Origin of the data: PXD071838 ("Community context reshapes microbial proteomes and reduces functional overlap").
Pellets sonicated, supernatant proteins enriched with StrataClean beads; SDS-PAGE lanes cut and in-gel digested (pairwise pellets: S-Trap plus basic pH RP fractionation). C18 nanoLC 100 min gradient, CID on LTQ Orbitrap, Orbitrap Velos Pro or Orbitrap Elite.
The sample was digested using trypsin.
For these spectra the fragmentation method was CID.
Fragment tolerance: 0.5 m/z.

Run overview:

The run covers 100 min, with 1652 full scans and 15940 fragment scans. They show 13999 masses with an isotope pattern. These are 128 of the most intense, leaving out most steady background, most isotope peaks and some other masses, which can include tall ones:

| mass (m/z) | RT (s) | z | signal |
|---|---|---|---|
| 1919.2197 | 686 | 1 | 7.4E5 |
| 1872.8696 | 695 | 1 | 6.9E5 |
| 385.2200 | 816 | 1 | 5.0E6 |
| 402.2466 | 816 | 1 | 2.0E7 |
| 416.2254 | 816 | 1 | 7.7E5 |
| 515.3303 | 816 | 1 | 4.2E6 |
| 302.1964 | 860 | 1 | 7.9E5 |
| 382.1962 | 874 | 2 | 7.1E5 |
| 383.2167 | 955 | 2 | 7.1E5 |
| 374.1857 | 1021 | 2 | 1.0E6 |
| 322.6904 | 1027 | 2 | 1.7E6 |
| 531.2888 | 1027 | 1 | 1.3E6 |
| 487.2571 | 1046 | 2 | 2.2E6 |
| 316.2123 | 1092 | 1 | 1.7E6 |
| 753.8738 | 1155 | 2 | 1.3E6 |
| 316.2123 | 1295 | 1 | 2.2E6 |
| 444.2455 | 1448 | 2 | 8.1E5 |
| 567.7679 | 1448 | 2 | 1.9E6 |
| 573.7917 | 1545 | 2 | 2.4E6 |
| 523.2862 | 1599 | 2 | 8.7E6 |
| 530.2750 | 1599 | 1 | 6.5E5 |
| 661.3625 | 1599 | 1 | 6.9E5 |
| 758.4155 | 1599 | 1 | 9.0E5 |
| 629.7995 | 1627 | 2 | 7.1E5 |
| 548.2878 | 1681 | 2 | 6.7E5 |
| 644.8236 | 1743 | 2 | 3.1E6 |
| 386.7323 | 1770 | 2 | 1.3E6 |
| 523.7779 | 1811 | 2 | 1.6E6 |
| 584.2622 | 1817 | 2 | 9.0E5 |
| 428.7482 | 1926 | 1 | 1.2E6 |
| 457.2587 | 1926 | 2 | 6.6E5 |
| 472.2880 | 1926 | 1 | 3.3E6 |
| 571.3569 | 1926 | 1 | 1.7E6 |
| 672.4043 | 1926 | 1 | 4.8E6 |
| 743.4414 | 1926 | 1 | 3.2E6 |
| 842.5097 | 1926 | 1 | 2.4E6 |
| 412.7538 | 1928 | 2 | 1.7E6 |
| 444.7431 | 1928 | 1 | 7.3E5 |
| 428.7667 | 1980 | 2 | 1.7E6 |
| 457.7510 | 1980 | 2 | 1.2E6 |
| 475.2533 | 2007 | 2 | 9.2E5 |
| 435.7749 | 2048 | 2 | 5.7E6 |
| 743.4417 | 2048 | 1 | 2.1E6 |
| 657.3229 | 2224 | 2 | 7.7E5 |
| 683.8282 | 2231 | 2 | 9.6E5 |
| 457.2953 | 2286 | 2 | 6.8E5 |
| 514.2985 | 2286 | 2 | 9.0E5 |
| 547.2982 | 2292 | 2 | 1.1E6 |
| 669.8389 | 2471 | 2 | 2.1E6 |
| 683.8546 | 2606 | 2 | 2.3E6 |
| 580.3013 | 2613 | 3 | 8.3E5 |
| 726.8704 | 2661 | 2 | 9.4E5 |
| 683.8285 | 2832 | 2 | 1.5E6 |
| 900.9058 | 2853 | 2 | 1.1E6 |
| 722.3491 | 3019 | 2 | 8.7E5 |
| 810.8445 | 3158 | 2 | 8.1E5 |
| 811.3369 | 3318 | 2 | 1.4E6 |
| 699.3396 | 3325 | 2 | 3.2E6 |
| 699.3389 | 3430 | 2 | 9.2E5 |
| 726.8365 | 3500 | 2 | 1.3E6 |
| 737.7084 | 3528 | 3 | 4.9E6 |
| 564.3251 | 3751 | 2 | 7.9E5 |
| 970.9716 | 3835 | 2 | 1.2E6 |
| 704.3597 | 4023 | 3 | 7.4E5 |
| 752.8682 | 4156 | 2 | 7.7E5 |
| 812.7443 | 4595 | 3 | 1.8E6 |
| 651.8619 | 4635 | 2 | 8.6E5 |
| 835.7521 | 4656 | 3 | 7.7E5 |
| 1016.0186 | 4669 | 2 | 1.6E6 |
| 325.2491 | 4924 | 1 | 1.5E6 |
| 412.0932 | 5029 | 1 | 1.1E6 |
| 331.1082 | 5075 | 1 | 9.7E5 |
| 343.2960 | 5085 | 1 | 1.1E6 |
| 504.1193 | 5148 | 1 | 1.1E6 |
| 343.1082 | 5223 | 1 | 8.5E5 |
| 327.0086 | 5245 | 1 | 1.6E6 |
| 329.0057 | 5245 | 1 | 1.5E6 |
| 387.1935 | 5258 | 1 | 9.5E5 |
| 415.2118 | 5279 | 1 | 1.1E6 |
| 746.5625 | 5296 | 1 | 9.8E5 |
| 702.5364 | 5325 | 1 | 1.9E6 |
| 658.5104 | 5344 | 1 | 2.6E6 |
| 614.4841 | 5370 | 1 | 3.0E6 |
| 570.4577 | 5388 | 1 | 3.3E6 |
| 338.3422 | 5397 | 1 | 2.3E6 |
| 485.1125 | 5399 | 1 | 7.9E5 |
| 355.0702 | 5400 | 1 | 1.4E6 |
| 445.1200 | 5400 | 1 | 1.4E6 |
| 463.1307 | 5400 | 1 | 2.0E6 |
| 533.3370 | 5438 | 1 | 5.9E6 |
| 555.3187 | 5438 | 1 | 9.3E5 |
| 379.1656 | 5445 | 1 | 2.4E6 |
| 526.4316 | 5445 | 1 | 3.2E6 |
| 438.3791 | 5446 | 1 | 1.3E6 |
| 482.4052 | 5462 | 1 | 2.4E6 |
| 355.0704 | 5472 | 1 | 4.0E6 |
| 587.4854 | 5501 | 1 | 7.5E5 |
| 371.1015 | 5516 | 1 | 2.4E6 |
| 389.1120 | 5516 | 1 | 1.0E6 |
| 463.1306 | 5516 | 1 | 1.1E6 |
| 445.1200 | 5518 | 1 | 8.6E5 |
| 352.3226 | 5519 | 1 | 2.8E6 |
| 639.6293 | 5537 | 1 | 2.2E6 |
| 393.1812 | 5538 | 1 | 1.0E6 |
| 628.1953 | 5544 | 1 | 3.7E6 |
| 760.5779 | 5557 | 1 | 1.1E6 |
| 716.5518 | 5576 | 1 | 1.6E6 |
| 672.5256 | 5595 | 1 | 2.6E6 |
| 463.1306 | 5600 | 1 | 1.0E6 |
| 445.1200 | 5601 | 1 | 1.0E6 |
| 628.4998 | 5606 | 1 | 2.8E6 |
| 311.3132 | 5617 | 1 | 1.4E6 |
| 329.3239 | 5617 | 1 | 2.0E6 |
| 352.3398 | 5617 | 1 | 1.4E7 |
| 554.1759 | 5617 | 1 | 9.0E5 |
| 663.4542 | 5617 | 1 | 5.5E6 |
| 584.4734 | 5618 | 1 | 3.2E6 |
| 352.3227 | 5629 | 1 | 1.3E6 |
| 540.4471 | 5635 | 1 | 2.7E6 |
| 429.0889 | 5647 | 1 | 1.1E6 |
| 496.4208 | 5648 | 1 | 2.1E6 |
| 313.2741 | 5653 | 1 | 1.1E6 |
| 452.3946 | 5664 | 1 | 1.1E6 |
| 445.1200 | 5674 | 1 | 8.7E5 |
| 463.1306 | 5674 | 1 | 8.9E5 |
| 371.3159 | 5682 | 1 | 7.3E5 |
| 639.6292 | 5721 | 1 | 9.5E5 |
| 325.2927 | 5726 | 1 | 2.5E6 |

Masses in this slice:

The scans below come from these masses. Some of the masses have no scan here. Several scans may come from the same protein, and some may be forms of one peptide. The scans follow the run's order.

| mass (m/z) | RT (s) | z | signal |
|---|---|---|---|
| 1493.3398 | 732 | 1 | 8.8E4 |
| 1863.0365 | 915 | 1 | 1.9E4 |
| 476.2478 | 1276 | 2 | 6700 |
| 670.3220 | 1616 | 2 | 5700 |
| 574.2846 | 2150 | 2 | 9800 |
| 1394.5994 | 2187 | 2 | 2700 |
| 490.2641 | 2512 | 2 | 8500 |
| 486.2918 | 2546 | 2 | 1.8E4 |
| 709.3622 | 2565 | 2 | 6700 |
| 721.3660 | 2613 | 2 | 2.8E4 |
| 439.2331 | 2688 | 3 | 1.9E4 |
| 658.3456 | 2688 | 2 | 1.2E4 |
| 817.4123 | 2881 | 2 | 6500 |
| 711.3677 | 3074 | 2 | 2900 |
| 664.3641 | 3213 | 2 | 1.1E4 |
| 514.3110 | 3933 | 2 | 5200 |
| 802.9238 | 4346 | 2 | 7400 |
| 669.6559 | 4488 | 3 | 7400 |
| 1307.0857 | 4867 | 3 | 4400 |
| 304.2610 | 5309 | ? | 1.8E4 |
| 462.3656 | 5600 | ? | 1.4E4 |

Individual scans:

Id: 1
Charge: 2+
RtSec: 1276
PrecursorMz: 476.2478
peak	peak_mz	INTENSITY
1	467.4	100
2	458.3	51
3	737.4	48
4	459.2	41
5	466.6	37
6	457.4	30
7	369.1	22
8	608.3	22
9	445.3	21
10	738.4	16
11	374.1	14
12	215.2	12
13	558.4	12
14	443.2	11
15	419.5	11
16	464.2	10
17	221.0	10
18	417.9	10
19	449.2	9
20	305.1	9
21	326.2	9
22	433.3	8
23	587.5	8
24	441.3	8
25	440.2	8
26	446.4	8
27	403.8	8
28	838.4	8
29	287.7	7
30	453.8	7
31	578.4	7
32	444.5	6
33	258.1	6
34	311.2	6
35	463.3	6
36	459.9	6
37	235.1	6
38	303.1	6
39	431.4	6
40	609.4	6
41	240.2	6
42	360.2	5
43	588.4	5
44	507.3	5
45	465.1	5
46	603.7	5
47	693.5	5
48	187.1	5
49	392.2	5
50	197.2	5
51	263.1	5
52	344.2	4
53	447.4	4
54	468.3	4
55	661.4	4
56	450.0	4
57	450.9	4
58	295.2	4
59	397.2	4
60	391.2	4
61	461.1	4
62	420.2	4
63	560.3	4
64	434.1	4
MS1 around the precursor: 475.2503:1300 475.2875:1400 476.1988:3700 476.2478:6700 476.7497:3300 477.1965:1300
Peptide call: LTEYAAQR
ID confidence: 0.99
Source protein: Glutamate dehydrogenase (SAMN02745229_00606, A0A1M5TS11, Butyrivibrio fibrisolvens)
Assignments: [(187.1, "a2"), (197.2, "b2-H2O"), (215.2, "b2"), (303.1, "y2"), (305.1, "y5²⁺"), (326.2, "b3-H2O"), (344.2, "b3"), (374.1, "y3"), (445.3, "y4"), (446.4, "y4 isotope"), (467.4, "p-H2O²⁺"), (507.3, "b4"), (560.3, "b5-H2O"), (578.4, "b5"), (608.3, "y5"), (609.4, "y5 isotope"), (737.4, "y6"), (738.4, "y6 isotope"), (838.4, "y7")]

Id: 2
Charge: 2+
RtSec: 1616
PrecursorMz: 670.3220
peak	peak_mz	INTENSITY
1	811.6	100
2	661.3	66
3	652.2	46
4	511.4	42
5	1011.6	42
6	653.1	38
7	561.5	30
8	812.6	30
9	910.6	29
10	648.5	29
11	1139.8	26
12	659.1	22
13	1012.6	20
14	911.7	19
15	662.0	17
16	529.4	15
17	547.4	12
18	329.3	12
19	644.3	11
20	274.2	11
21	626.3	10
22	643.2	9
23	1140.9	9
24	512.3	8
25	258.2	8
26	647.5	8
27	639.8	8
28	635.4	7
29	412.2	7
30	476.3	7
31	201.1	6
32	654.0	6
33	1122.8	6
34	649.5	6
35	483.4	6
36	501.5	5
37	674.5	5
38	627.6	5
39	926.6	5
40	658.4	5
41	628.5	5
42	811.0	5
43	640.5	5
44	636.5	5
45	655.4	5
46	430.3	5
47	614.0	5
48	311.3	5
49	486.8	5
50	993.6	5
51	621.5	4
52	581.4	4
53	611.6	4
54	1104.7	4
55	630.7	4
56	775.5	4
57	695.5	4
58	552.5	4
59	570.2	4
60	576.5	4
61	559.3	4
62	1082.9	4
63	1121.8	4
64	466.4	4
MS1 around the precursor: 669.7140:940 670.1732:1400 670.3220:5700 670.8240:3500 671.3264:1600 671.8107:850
Peptide call: AEGATVYTAEEAK
ID confidence: 0.99
Source protein: Carbamoyl phosphate synthase large chain (carB, A0A1M6BF67, Butyrivibrio fibrisolvens)
Assignments: [(201.1, "b2"), (258.2, "b3"), (311.3, "b4-H2O"), (329.3, "b4"), (412.2, "b5-H2O"), (430.3, "b5"), (476.3, "y4"), (501.5, "a6"), (511.4, "b6-H2O"), (512.3, "b6-H2O isotope"), (529.4, "b6"), (547.4, "y5"), (561.5, "y11-H2O²⁺"), (648.5, "y6"), (649.5, "y6 isotope"), (661.3, "p-H2O²⁺"), (674.5, "b7-H2O"), (775.5, "b8-H2O"), (811.6, "y7"), (812.6, "y7 isotope"), (910.6, "y8"), (911.7, "y8 isotope"), (1011.6, "y9"), (1012.6, "y9 isotope"), (1104.7, "b11-H2O"), (1139.8, "y11"), (1140.9, "y11 isotope")]

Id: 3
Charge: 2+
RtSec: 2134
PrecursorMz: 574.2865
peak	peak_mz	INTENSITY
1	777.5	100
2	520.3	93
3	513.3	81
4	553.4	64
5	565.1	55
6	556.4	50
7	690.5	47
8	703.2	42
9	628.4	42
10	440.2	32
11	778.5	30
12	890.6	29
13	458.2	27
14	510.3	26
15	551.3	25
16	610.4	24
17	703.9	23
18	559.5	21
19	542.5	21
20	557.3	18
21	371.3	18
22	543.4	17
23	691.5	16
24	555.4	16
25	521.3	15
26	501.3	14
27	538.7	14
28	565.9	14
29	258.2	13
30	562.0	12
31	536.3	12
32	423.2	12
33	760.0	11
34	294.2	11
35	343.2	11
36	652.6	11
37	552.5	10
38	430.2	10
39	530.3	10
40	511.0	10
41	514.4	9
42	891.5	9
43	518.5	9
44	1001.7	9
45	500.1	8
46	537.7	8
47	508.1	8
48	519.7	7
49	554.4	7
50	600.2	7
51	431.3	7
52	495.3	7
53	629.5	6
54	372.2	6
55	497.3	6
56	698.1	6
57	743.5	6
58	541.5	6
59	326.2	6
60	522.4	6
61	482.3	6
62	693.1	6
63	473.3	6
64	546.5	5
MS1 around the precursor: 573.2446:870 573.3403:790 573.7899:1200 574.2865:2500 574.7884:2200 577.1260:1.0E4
Peptide call: GAEISLGPEM(+15.99)K
ID confidence: 0.99
Source protein: Carbamoyl phosphate synthase large chain (carB, A0A1M6BF67, Butyrivibrio fibrisolvens)
Assignments: [(258.2, "b3"), (294.2, "y2"), (343.2, "a4"), (371.3, "b4"), (372.2, "b4 isotope"), (423.2, "y3"), (440.2, "b5-H2O"), (458.2, "b5"), (520.3, "y4"), (521.3, "y4 isotope"), (553.4, "b6-H2O"), (565.1, "p-H2O²⁺"), (610.4, "b7-H2O"), (628.4, "b7"), (629.5, "b7 isotope"), (690.5, "y6"), (691.5, "y6 isotope"), (777.5, "y7"), (778.5, "y7 isotope"), (890.6, "y8"), (891.5, "y8 isotope"), (1001.7, "b10 or y9-H2O")]

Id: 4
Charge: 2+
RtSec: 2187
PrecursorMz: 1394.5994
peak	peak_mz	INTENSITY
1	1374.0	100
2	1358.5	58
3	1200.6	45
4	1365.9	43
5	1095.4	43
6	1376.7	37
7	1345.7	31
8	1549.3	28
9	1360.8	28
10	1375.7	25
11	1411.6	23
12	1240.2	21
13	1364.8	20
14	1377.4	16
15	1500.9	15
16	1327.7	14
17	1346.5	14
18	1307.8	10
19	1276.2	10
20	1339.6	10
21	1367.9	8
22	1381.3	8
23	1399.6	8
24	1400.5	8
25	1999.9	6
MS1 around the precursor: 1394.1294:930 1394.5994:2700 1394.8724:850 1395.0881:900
Peptide call: none found

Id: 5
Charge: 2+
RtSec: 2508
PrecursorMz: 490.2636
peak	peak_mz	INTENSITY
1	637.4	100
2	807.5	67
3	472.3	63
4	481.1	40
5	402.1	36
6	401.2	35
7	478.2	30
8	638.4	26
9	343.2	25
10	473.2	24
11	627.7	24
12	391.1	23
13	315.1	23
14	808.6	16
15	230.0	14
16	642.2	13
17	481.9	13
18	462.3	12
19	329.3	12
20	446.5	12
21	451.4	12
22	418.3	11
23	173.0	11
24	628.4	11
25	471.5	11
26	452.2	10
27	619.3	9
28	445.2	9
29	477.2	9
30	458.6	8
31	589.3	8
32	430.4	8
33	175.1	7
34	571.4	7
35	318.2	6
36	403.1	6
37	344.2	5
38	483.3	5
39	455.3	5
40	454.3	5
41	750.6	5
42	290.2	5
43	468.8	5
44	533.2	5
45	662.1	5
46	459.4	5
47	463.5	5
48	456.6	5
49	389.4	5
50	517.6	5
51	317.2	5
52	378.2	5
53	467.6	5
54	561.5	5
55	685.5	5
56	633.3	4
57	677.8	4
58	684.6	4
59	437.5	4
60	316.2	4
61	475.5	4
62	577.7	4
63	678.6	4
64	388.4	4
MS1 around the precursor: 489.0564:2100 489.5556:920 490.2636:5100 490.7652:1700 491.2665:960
Peptide call: TAGLFVTDR
ID confidence: 0.99
Source protein: Dolichyl-phosphate-mannose-protein mannosyltransferase (SAMN02745229_01367, A0A1M5XWJ8, Butyrivibrio fibrisolvens)
Assignments: [(173.0, "b2"), (175.1, "y1"), (230.0, "b3"), (290.2, "y2"), (315.1, "a4"), (343.2, "b4"), (391.1, "y3"), (481.1, "p-H2O²⁺"), (589.3, "b6"), (619.3, "y5-H2O"), (637.4, "y5"), (638.4, "y5 isotope"), (807.5, "y7"), (808.6, "y7 isotope")]

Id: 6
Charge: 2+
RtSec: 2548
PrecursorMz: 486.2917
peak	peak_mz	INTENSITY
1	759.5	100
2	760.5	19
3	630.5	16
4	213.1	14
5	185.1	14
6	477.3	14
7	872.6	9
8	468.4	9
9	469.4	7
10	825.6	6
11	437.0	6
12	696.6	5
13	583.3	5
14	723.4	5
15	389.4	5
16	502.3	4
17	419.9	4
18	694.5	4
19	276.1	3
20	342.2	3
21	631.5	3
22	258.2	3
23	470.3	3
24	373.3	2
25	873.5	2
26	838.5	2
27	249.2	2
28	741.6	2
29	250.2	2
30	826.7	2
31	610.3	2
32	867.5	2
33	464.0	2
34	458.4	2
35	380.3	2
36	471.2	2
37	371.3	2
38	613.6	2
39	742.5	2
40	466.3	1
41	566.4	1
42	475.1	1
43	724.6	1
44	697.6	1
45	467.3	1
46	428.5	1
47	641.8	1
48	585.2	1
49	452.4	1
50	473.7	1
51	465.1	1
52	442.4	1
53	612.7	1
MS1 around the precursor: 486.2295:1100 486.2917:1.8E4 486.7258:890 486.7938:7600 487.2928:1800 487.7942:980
Peptide call: VLEQIIEK
ID confidence: 0.99
Source protein: Carbamoyl phosphate synthase large chain (carB, A0A1M6BF67, Butyrivibrio fibrisolvens)
Assignments: [(185.1, "a2"), (213.1, "b2"), (258.2, "y2-H2O"), (276.1, "y2"), (342.2, "b3"), (389.4, "y3"), (437.0, "y7²⁺"), (477.3, "p-H2O²⁺"), (502.3, "y4"), (583.3, "b5"), (630.5, "y5"), (631.5, "y5 isotope"), (696.6, "b6"), (697.6, "b6 isotope"), (741.6, "y6-H2O"), (759.5, "y6"), (760.5, "y6 isotope"), (825.6, "b7"), (826.7, "b7 isotope"), (872.6, "y7"), (873.5, "y7 isotope")]

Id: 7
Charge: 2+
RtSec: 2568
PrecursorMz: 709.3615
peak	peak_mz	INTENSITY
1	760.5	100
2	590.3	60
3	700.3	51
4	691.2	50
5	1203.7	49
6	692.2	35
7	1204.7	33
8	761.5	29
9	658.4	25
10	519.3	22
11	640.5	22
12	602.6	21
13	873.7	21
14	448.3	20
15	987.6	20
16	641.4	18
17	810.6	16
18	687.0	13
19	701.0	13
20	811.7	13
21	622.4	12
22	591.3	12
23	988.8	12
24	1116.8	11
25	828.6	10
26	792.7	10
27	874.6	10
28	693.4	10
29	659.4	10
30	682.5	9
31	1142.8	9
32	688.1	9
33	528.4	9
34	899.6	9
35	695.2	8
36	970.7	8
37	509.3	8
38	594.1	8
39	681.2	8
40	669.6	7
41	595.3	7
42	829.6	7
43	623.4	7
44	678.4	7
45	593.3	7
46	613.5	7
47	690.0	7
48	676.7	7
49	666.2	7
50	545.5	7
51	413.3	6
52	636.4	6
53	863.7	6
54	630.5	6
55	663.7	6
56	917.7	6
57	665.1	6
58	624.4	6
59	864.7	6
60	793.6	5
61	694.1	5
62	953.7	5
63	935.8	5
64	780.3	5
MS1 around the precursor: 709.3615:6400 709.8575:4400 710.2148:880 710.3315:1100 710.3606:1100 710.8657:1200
Peptide call: TLSENIGIAAGDEK
ID confidence: 0.99
Source protein: ATP-binding cassette, subfamily B (SAMN02745229_04104, A0A1M6GK91, Butyrivibrio fibrisolvens)
Assignments: [(413.3, "b4-H2O"), (448.3, "y4"), (519.3, "y5"), (528.4, "b5-NH3"), (545.5, "b5"), (590.3, "y6"), (591.3, "y6 isotope"), (602.6, "y12²⁺"), (630.5, "a6"), (640.5, "b6-H2O"), (658.4, "b6"), (659.4, "b6 isotope"), (700.3, "p-H2O²⁺"), (760.5, "y8"), (761.5, "y8 isotope"), (810.6, "b8-H2O"), (828.6, "b8"), (829.6, "b8 isotope"), (873.7, "y9"), (874.6, "y9 isotope"), (899.6, "b9"), (953.7, "b10-NH3"), (970.7, "b10"), (987.6, "y10"), (988.8, "y10 isotope"), (1116.8, "y11"), (1142.8, "b12"), (1203.7, "y12"), (1204.7, "y12 isotope")]

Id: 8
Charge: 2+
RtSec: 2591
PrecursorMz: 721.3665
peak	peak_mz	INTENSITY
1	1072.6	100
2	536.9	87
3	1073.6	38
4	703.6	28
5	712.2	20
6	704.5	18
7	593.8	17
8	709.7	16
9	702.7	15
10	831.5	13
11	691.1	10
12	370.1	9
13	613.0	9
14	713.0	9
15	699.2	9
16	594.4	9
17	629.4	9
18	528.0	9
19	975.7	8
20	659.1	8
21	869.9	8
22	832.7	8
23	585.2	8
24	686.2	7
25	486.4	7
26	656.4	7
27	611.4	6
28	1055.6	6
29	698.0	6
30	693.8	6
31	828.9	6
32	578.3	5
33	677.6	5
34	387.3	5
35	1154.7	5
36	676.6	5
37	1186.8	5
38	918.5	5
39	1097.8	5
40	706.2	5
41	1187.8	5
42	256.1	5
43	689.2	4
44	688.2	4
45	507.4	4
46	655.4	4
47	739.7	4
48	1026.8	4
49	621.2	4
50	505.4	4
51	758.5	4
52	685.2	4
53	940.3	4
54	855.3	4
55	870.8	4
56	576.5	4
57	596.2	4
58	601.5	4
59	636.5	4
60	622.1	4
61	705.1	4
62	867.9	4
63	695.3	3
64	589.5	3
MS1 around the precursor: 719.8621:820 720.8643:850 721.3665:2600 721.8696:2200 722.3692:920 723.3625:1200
Peptide call: ALANPGSDDDVVLR
ID confidence: 0.99
Source protein: Capsule polysaccharide transporter (PRMUPPPA20_06000, A0AA37I5V9, Xylanibacter ruminicola)
Assignments: [(256.1, "b3"), (370.1, "b4"), (387.3, "y3"), (486.4, "y4"), (507.4, "b6-NH3"), (528.0, "y10-H2O²⁺"), (536.9, "y10²⁺"), (593.8, "y11²⁺"), (594.4, "b7-NH3"), (601.5, "y5"), (611.4, "b7"), (629.4, "y12²⁺"), (712.2, "p-H2O²⁺"), (831.5, "y7"), (832.7, "y7 isotope"), (918.5, "y8"), (1072.6, "y10"), (1073.6, "y10 isotope"), (1154.7, "b12")]

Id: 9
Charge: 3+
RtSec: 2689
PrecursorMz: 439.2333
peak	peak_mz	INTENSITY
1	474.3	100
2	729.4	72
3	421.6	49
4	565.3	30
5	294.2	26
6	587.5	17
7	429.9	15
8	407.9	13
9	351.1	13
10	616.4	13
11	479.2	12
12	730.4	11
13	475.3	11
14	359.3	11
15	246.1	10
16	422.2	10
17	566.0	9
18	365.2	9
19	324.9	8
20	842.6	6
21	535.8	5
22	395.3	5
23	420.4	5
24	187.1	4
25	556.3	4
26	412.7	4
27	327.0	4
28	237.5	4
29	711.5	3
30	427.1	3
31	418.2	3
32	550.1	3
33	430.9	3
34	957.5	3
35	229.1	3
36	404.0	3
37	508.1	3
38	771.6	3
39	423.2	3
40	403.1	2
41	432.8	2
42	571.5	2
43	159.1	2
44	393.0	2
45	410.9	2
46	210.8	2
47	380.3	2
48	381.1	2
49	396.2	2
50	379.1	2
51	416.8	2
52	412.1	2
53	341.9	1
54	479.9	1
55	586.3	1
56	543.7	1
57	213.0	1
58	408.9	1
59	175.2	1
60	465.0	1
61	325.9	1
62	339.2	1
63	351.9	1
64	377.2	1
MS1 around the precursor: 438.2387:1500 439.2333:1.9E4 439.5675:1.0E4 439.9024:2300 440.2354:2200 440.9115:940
Peptide call: DADKGEIIDIAR
ID confidence: 0.99
Source protein: Carbamoyl phosphate synthase large chain (carB, A0A1M6BF67, Butyrivibrio fibrisolvens)
Assignments: [(187.1, "b2"), (229.1, "y2-NH3"), (246.1, "y2"), (294.2, "y5²⁺"), (351.1, "y6²⁺"), (359.3, "y3"), (365.2, "b7²⁺"), (412.7, "b8-H2O²⁺"), (421.6, "b8²⁺"), (474.3, "y4"), (475.3, "y4 isotope"), (479.2, "b9²⁺"), (508.1, "y9²⁺"), (535.8, "b10²⁺"), (556.3, "y10-H2O²⁺"), (565.3, "y10²⁺"), (587.5, "y5"), (616.4, "b6"), (729.4, "b7"), (730.4, "b7 isotope"), (842.6, "b8"), (957.5, "b9")]

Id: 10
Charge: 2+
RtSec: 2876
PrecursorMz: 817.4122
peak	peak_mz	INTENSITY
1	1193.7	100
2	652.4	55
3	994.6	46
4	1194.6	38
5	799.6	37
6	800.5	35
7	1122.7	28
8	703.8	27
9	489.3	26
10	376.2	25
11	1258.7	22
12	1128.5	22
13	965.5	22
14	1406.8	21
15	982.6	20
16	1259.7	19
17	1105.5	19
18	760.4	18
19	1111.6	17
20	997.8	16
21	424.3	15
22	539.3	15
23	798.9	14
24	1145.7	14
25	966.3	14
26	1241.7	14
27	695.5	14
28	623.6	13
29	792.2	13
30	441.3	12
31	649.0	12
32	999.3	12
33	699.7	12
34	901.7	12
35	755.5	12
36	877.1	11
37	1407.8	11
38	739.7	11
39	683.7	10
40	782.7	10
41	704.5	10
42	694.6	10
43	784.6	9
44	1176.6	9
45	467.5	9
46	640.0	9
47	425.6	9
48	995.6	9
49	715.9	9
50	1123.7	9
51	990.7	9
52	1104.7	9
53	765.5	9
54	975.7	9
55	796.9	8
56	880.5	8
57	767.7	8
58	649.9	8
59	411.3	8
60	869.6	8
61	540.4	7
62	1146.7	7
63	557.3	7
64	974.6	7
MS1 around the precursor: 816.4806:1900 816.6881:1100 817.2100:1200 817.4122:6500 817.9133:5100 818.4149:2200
Peptide call: NLGGVAQDNLYIDNK
ID confidence: 0.99
Source protein: DUF2079 domain-containing protein (SAMN02745229_02873, A0A1M6A456, Butyrivibrio fibrisolvens)
Assignments: [(376.2, "y3"), (424.3, "b5-NH3"), (441.3, "b5"), (489.3, "y4"), (652.4, "y5"), (755.5, "b8"), (765.5, "y6"), (869.6, "b9"), (982.6, "b10"), (994.6, "y8"), (995.6, "y8 isotope"), (1122.7, "y9"), (1123.7, "y9 isotope"), (1128.5, "b11-NH3"), (1145.7, "b11"), (1146.7, "b11 isotope"), (1193.7, "y10"), (1194.6, "y10 isotope"), (1241.7, "b12-NH3"), (1258.7, "b12"), (1259.7, "b12 isotope"), (1406.8, "y13"), (1407.8, "y13 isotope")]

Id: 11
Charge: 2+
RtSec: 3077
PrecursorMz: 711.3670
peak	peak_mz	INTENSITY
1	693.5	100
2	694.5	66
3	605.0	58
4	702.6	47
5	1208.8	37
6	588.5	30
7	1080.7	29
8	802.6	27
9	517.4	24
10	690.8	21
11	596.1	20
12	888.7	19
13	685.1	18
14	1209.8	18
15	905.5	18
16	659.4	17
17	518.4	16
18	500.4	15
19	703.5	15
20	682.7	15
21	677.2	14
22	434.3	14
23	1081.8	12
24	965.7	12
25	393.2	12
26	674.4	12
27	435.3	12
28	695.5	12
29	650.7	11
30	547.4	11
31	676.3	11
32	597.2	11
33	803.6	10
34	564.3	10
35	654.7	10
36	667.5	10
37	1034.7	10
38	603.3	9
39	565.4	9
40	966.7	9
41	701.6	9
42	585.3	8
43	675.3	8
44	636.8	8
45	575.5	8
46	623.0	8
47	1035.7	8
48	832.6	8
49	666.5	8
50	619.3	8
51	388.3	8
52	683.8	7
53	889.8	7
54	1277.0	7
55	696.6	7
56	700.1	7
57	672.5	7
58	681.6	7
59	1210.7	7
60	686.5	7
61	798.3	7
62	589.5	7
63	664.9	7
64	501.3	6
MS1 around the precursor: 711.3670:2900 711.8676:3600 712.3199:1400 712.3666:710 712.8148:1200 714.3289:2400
Peptide call: NVQDYTLAELQK
ID confidence: 0.99
Source protein: Glycerophosphoryl diester phosphodiesterase (SAMN02745229_02764, A0A1M5ZW82, Butyrivibrio fibrisolvens)
Assignments: [(388.3, "y3"), (500.4, "y4-NH3"), (501.3, "y4-NH3 isotope"), (517.4, "y4"), (588.5, "y5"), (589.5, "y5 isotope"), (603.3, "b5-NH3"), (605.0, "y10²⁺"), (654.7, "y11²⁺"), (701.6, "y6"), (702.6, "p-H2O²⁺"), (802.6, "y7"), (803.6, "y7 isotope"), (905.5, "b8"), (965.7, "y8"), (966.7, "y8 isotope"), (1034.7, "b9"), (1035.7, "b9 isotope"), (1080.7, "y9"), (1081.8, "y9 isotope"), (1208.8, "y10"), (1209.8, "y10 isotope")]

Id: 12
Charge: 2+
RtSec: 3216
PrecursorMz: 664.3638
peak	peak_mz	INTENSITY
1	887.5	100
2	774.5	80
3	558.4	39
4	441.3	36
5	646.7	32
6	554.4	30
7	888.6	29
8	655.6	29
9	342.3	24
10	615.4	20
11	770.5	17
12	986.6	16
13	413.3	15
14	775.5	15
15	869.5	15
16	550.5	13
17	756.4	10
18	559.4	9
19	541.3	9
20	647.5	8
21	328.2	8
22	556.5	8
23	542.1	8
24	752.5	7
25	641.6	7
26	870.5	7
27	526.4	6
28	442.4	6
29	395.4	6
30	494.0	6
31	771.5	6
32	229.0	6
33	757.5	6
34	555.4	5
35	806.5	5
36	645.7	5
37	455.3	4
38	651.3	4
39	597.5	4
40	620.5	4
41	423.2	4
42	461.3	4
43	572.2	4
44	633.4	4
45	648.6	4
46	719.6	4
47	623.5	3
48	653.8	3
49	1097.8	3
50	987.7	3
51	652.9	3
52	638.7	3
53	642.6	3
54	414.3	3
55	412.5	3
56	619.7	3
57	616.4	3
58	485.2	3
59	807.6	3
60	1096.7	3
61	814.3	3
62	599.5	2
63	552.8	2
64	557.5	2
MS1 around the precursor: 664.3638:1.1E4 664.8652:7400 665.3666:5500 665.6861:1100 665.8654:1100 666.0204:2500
Peptide call: IDLVIDTPTQGR
ID confidence: 0.99
Source protein: Carbamoyl phosphate synthase large chain (carB, A0A1M6BF67, Butyrivibrio fibrisolvens)
Assignments: [(342.3, "b3"), (413.3, "a4"), (441.3, "b4"), (442.4, "b4 isotope"), (461.3, "y4"), (526.4, "a5"), (541.3, "y5-NH3 or y10-H2O²⁺"), (550.5, "y10²⁺"), (554.4, "b5"), (555.4, "b5 isotope"), (558.4, "y5"), (559.4, "y5 isotope"), (655.6, "p-H2O²⁺"), (752.5, "b7-H2O"), (756.4, "y7-H2O"), (757.5, "y7-H2O isotope"), (770.5, "b7"), (771.5, "b7 isotope"), (774.5, "y7"), (775.5, "y7 isotope"), (869.5, "y8-H2O"), (887.5, "y8"), (888.6, "y8 isotope"), (986.6, "y9"), (987.7, "y9 isotope"), (1096.7, "b10")]

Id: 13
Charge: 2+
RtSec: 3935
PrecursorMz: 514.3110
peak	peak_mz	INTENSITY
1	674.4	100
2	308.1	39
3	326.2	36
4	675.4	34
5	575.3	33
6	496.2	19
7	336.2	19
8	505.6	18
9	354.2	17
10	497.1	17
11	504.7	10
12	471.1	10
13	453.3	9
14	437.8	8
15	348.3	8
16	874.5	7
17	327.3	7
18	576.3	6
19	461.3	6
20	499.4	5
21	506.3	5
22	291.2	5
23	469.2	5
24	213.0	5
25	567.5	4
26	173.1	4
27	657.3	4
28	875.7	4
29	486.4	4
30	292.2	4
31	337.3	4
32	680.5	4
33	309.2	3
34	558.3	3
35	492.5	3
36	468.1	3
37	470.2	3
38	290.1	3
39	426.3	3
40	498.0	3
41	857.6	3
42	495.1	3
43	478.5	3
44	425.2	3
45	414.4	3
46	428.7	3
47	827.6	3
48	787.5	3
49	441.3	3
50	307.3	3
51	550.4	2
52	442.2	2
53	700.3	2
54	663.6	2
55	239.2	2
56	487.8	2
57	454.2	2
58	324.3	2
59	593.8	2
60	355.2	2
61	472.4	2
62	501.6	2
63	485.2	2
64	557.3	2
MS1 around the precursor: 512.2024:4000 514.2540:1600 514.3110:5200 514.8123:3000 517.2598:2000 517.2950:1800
Peptide call: LVIIGPSGSGK
ID confidence: 0.45
Next best: IVIIGPSGSGK (0.45)
Source protein: Putative glutamine transport system ATP-binding protein (SAMN02745229_02127, A0A1M5ZCN5, Butyrivibrio fibrisolvens)
Assignments (top candidate): [(213.0, "b2"), (291.2, "y3"), (308.1, "b3-H2O"), (326.2, "b3"), (348.3, "y4"), (496.2, "b5"), (575.3, "b6-H2O"), (576.3, "b6-H2O isotope"), (680.5, "b7")]

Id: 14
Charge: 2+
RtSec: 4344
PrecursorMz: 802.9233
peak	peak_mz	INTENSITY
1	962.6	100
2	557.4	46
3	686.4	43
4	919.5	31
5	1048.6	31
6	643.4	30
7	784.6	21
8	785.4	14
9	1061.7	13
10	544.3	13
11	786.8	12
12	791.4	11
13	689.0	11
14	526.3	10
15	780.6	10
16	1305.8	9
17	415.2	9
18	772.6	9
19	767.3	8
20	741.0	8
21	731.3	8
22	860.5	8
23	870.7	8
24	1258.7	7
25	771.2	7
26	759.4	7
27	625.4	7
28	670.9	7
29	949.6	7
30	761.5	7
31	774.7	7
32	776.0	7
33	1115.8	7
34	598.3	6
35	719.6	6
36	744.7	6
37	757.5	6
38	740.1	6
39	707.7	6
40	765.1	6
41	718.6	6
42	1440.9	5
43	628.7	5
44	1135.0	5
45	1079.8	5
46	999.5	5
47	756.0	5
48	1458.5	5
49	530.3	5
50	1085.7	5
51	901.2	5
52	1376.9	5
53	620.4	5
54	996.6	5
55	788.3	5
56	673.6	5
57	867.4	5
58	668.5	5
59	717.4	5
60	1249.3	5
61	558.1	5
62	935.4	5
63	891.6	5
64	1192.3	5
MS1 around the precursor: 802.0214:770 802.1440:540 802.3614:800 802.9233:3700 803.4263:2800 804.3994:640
Peptide call: DIADEVYIEPLTVK
ID confidence: 0.99
Source protein: Carbamoyl phosphate synthase large chain (carB, A0A1M6BF67, Butyrivibrio fibrisolvens)
Assignments: [(415.2, "b4"), (526.3, "b5-H2O"), (544.3, "b5"), (557.4, "y5"), (625.4, "b6-H2O"), (643.4, "b6"), (668.5, "y6-H2O"), (686.4, "y6"), (689.0, "y12²⁺"), (788.3, "b7-H2O"), (919.5, "b8"), (962.6, "y8"), (1048.6, "b9"), (1061.7, "y9"), (1258.7, "b11"), (1305.8, "y11"), (1376.9, "y12"), (1440.9, "b13-H2O")]

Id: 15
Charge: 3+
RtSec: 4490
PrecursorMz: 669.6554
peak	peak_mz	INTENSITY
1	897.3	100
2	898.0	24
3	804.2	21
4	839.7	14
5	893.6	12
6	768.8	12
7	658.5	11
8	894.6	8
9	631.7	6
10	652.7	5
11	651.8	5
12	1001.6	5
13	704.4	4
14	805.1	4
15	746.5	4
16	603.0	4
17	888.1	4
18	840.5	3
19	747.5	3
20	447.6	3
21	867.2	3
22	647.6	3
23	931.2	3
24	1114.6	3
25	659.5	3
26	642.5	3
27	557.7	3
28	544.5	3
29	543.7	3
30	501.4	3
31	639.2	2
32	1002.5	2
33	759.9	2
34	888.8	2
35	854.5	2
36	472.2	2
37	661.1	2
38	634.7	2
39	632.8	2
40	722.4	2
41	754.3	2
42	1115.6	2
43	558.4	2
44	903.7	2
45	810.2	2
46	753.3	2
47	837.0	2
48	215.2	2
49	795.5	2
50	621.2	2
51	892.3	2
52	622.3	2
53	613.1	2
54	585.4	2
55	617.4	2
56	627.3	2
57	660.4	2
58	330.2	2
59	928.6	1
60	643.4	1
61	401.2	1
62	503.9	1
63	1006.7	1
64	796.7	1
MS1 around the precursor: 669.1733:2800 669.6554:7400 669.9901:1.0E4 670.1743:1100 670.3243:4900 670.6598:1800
Peptide call: DVDAAEDREIFDEILEK
ID confidence: 0.75
Next best: DVDAAEDRELFDEILEK (0.25)
Source protein: Carbamoyl phosphate synthase large chain (carB, A0A1M6BF67, Butyrivibrio fibrisolvens)
Assignments (top candidate): [(472.2, "b5"), (501.4, "b9²⁺"), (746.5, "y6"), (768.8, "y12²⁺"), (804.2, "y13²⁺"), (839.7, "y14²⁺"), (854.5, "b8-H2O"), (893.6, "y7"), (894.6, "y7 isotope"), (897.3, "y15²⁺"), (931.2, "b16²⁺"), (1001.6, "b9"), (1002.5, "b9 isotope"), (1114.6, "b10"), (1115.6, "b10 isotope")]

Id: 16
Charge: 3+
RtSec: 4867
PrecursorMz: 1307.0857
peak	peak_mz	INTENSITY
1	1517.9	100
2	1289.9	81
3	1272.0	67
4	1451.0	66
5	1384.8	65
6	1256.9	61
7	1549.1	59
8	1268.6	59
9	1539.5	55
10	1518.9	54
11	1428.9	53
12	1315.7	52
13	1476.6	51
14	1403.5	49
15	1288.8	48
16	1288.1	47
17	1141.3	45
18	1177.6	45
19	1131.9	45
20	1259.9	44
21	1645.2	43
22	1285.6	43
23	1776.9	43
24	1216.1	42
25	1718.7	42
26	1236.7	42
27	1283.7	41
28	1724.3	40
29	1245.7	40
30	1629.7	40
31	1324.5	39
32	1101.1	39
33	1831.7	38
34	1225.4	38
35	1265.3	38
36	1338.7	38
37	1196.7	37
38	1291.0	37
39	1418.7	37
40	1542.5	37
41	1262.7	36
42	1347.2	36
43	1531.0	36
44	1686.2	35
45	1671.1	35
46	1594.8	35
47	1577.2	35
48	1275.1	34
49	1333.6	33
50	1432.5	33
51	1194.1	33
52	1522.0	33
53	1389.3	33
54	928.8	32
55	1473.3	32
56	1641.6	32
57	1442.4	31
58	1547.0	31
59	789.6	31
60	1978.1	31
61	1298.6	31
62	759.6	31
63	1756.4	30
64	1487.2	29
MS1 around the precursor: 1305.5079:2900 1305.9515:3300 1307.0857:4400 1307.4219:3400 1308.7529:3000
Peptide call: unassigned

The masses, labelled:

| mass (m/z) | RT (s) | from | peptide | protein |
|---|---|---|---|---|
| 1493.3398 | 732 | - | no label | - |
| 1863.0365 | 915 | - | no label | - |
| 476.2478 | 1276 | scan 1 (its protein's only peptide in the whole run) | LTEYAAQR | Glutamate dehydrogenase (A0A1M5TS11) (rests on one peptide) |
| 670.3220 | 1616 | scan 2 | AEGATVYTAEEAK | carB |
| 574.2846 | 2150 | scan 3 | GAEISLGPEM(+15.99)K | carB |
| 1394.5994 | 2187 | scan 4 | no label | - |
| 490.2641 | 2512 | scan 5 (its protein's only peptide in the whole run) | TAGLFVTDR | Dolichyl-phosphate-mannose-protein mannosyltransferase (A0A1M5XWJ8) (rests on one peptide) |
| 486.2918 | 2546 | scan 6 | VLEQIIEK | carB |
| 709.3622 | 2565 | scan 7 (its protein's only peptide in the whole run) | TLSENIGIAAGDEK | ATP-binding cassette, subfamily B (A0A1M6GK91) (rests on one peptide) |
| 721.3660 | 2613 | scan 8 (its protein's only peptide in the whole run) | ALANPGSDDDVVLR | Capsule polysaccharide transporter (A0AA37I5V9) (rests on one peptide) |
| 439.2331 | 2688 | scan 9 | DADKGEIIDIAR | carB |
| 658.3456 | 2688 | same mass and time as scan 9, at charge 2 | DADKGEIIDIAR | carB |
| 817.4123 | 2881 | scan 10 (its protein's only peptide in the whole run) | NLGGVAQDNLYIDNK | DUF2079 domain-containing protein (A0A1M6A456) (rests on one peptide) |
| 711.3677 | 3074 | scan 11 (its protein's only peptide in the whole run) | NVQDYTLAELQK | Glycerophosphoryl diester phosphodiesterase (A0A1M5ZW82) (rests on one peptide) |
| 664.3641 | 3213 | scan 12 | IDLVIDTPTQGR | carB |
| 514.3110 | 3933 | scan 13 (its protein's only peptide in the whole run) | LVIIGPSGSGK (I or L uncertain) | Putative glutamine transport system ATP-binding protein (A0A1M5ZCN5) (rests on one peptide) |
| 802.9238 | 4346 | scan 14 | DIADEVYIEPLTVK | carB |
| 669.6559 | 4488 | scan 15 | DVDAAEDREIFDEILEK (I or L uncertain) | carB |
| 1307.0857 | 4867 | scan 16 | no label | - |
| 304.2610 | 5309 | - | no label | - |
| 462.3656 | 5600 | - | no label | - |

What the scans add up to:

- Scans 2, 3, 6, 9, 12, 14 and 15: 7 peptides of Carbamoyl phosphate synthase large chain (carB, A0A1M6BF67, Butyrivibrio fibrisolvens). These scans cover residues 59-80, 667-683, 689-701, 902-912, 951-962 and 1010-1021 of its 1072 residues.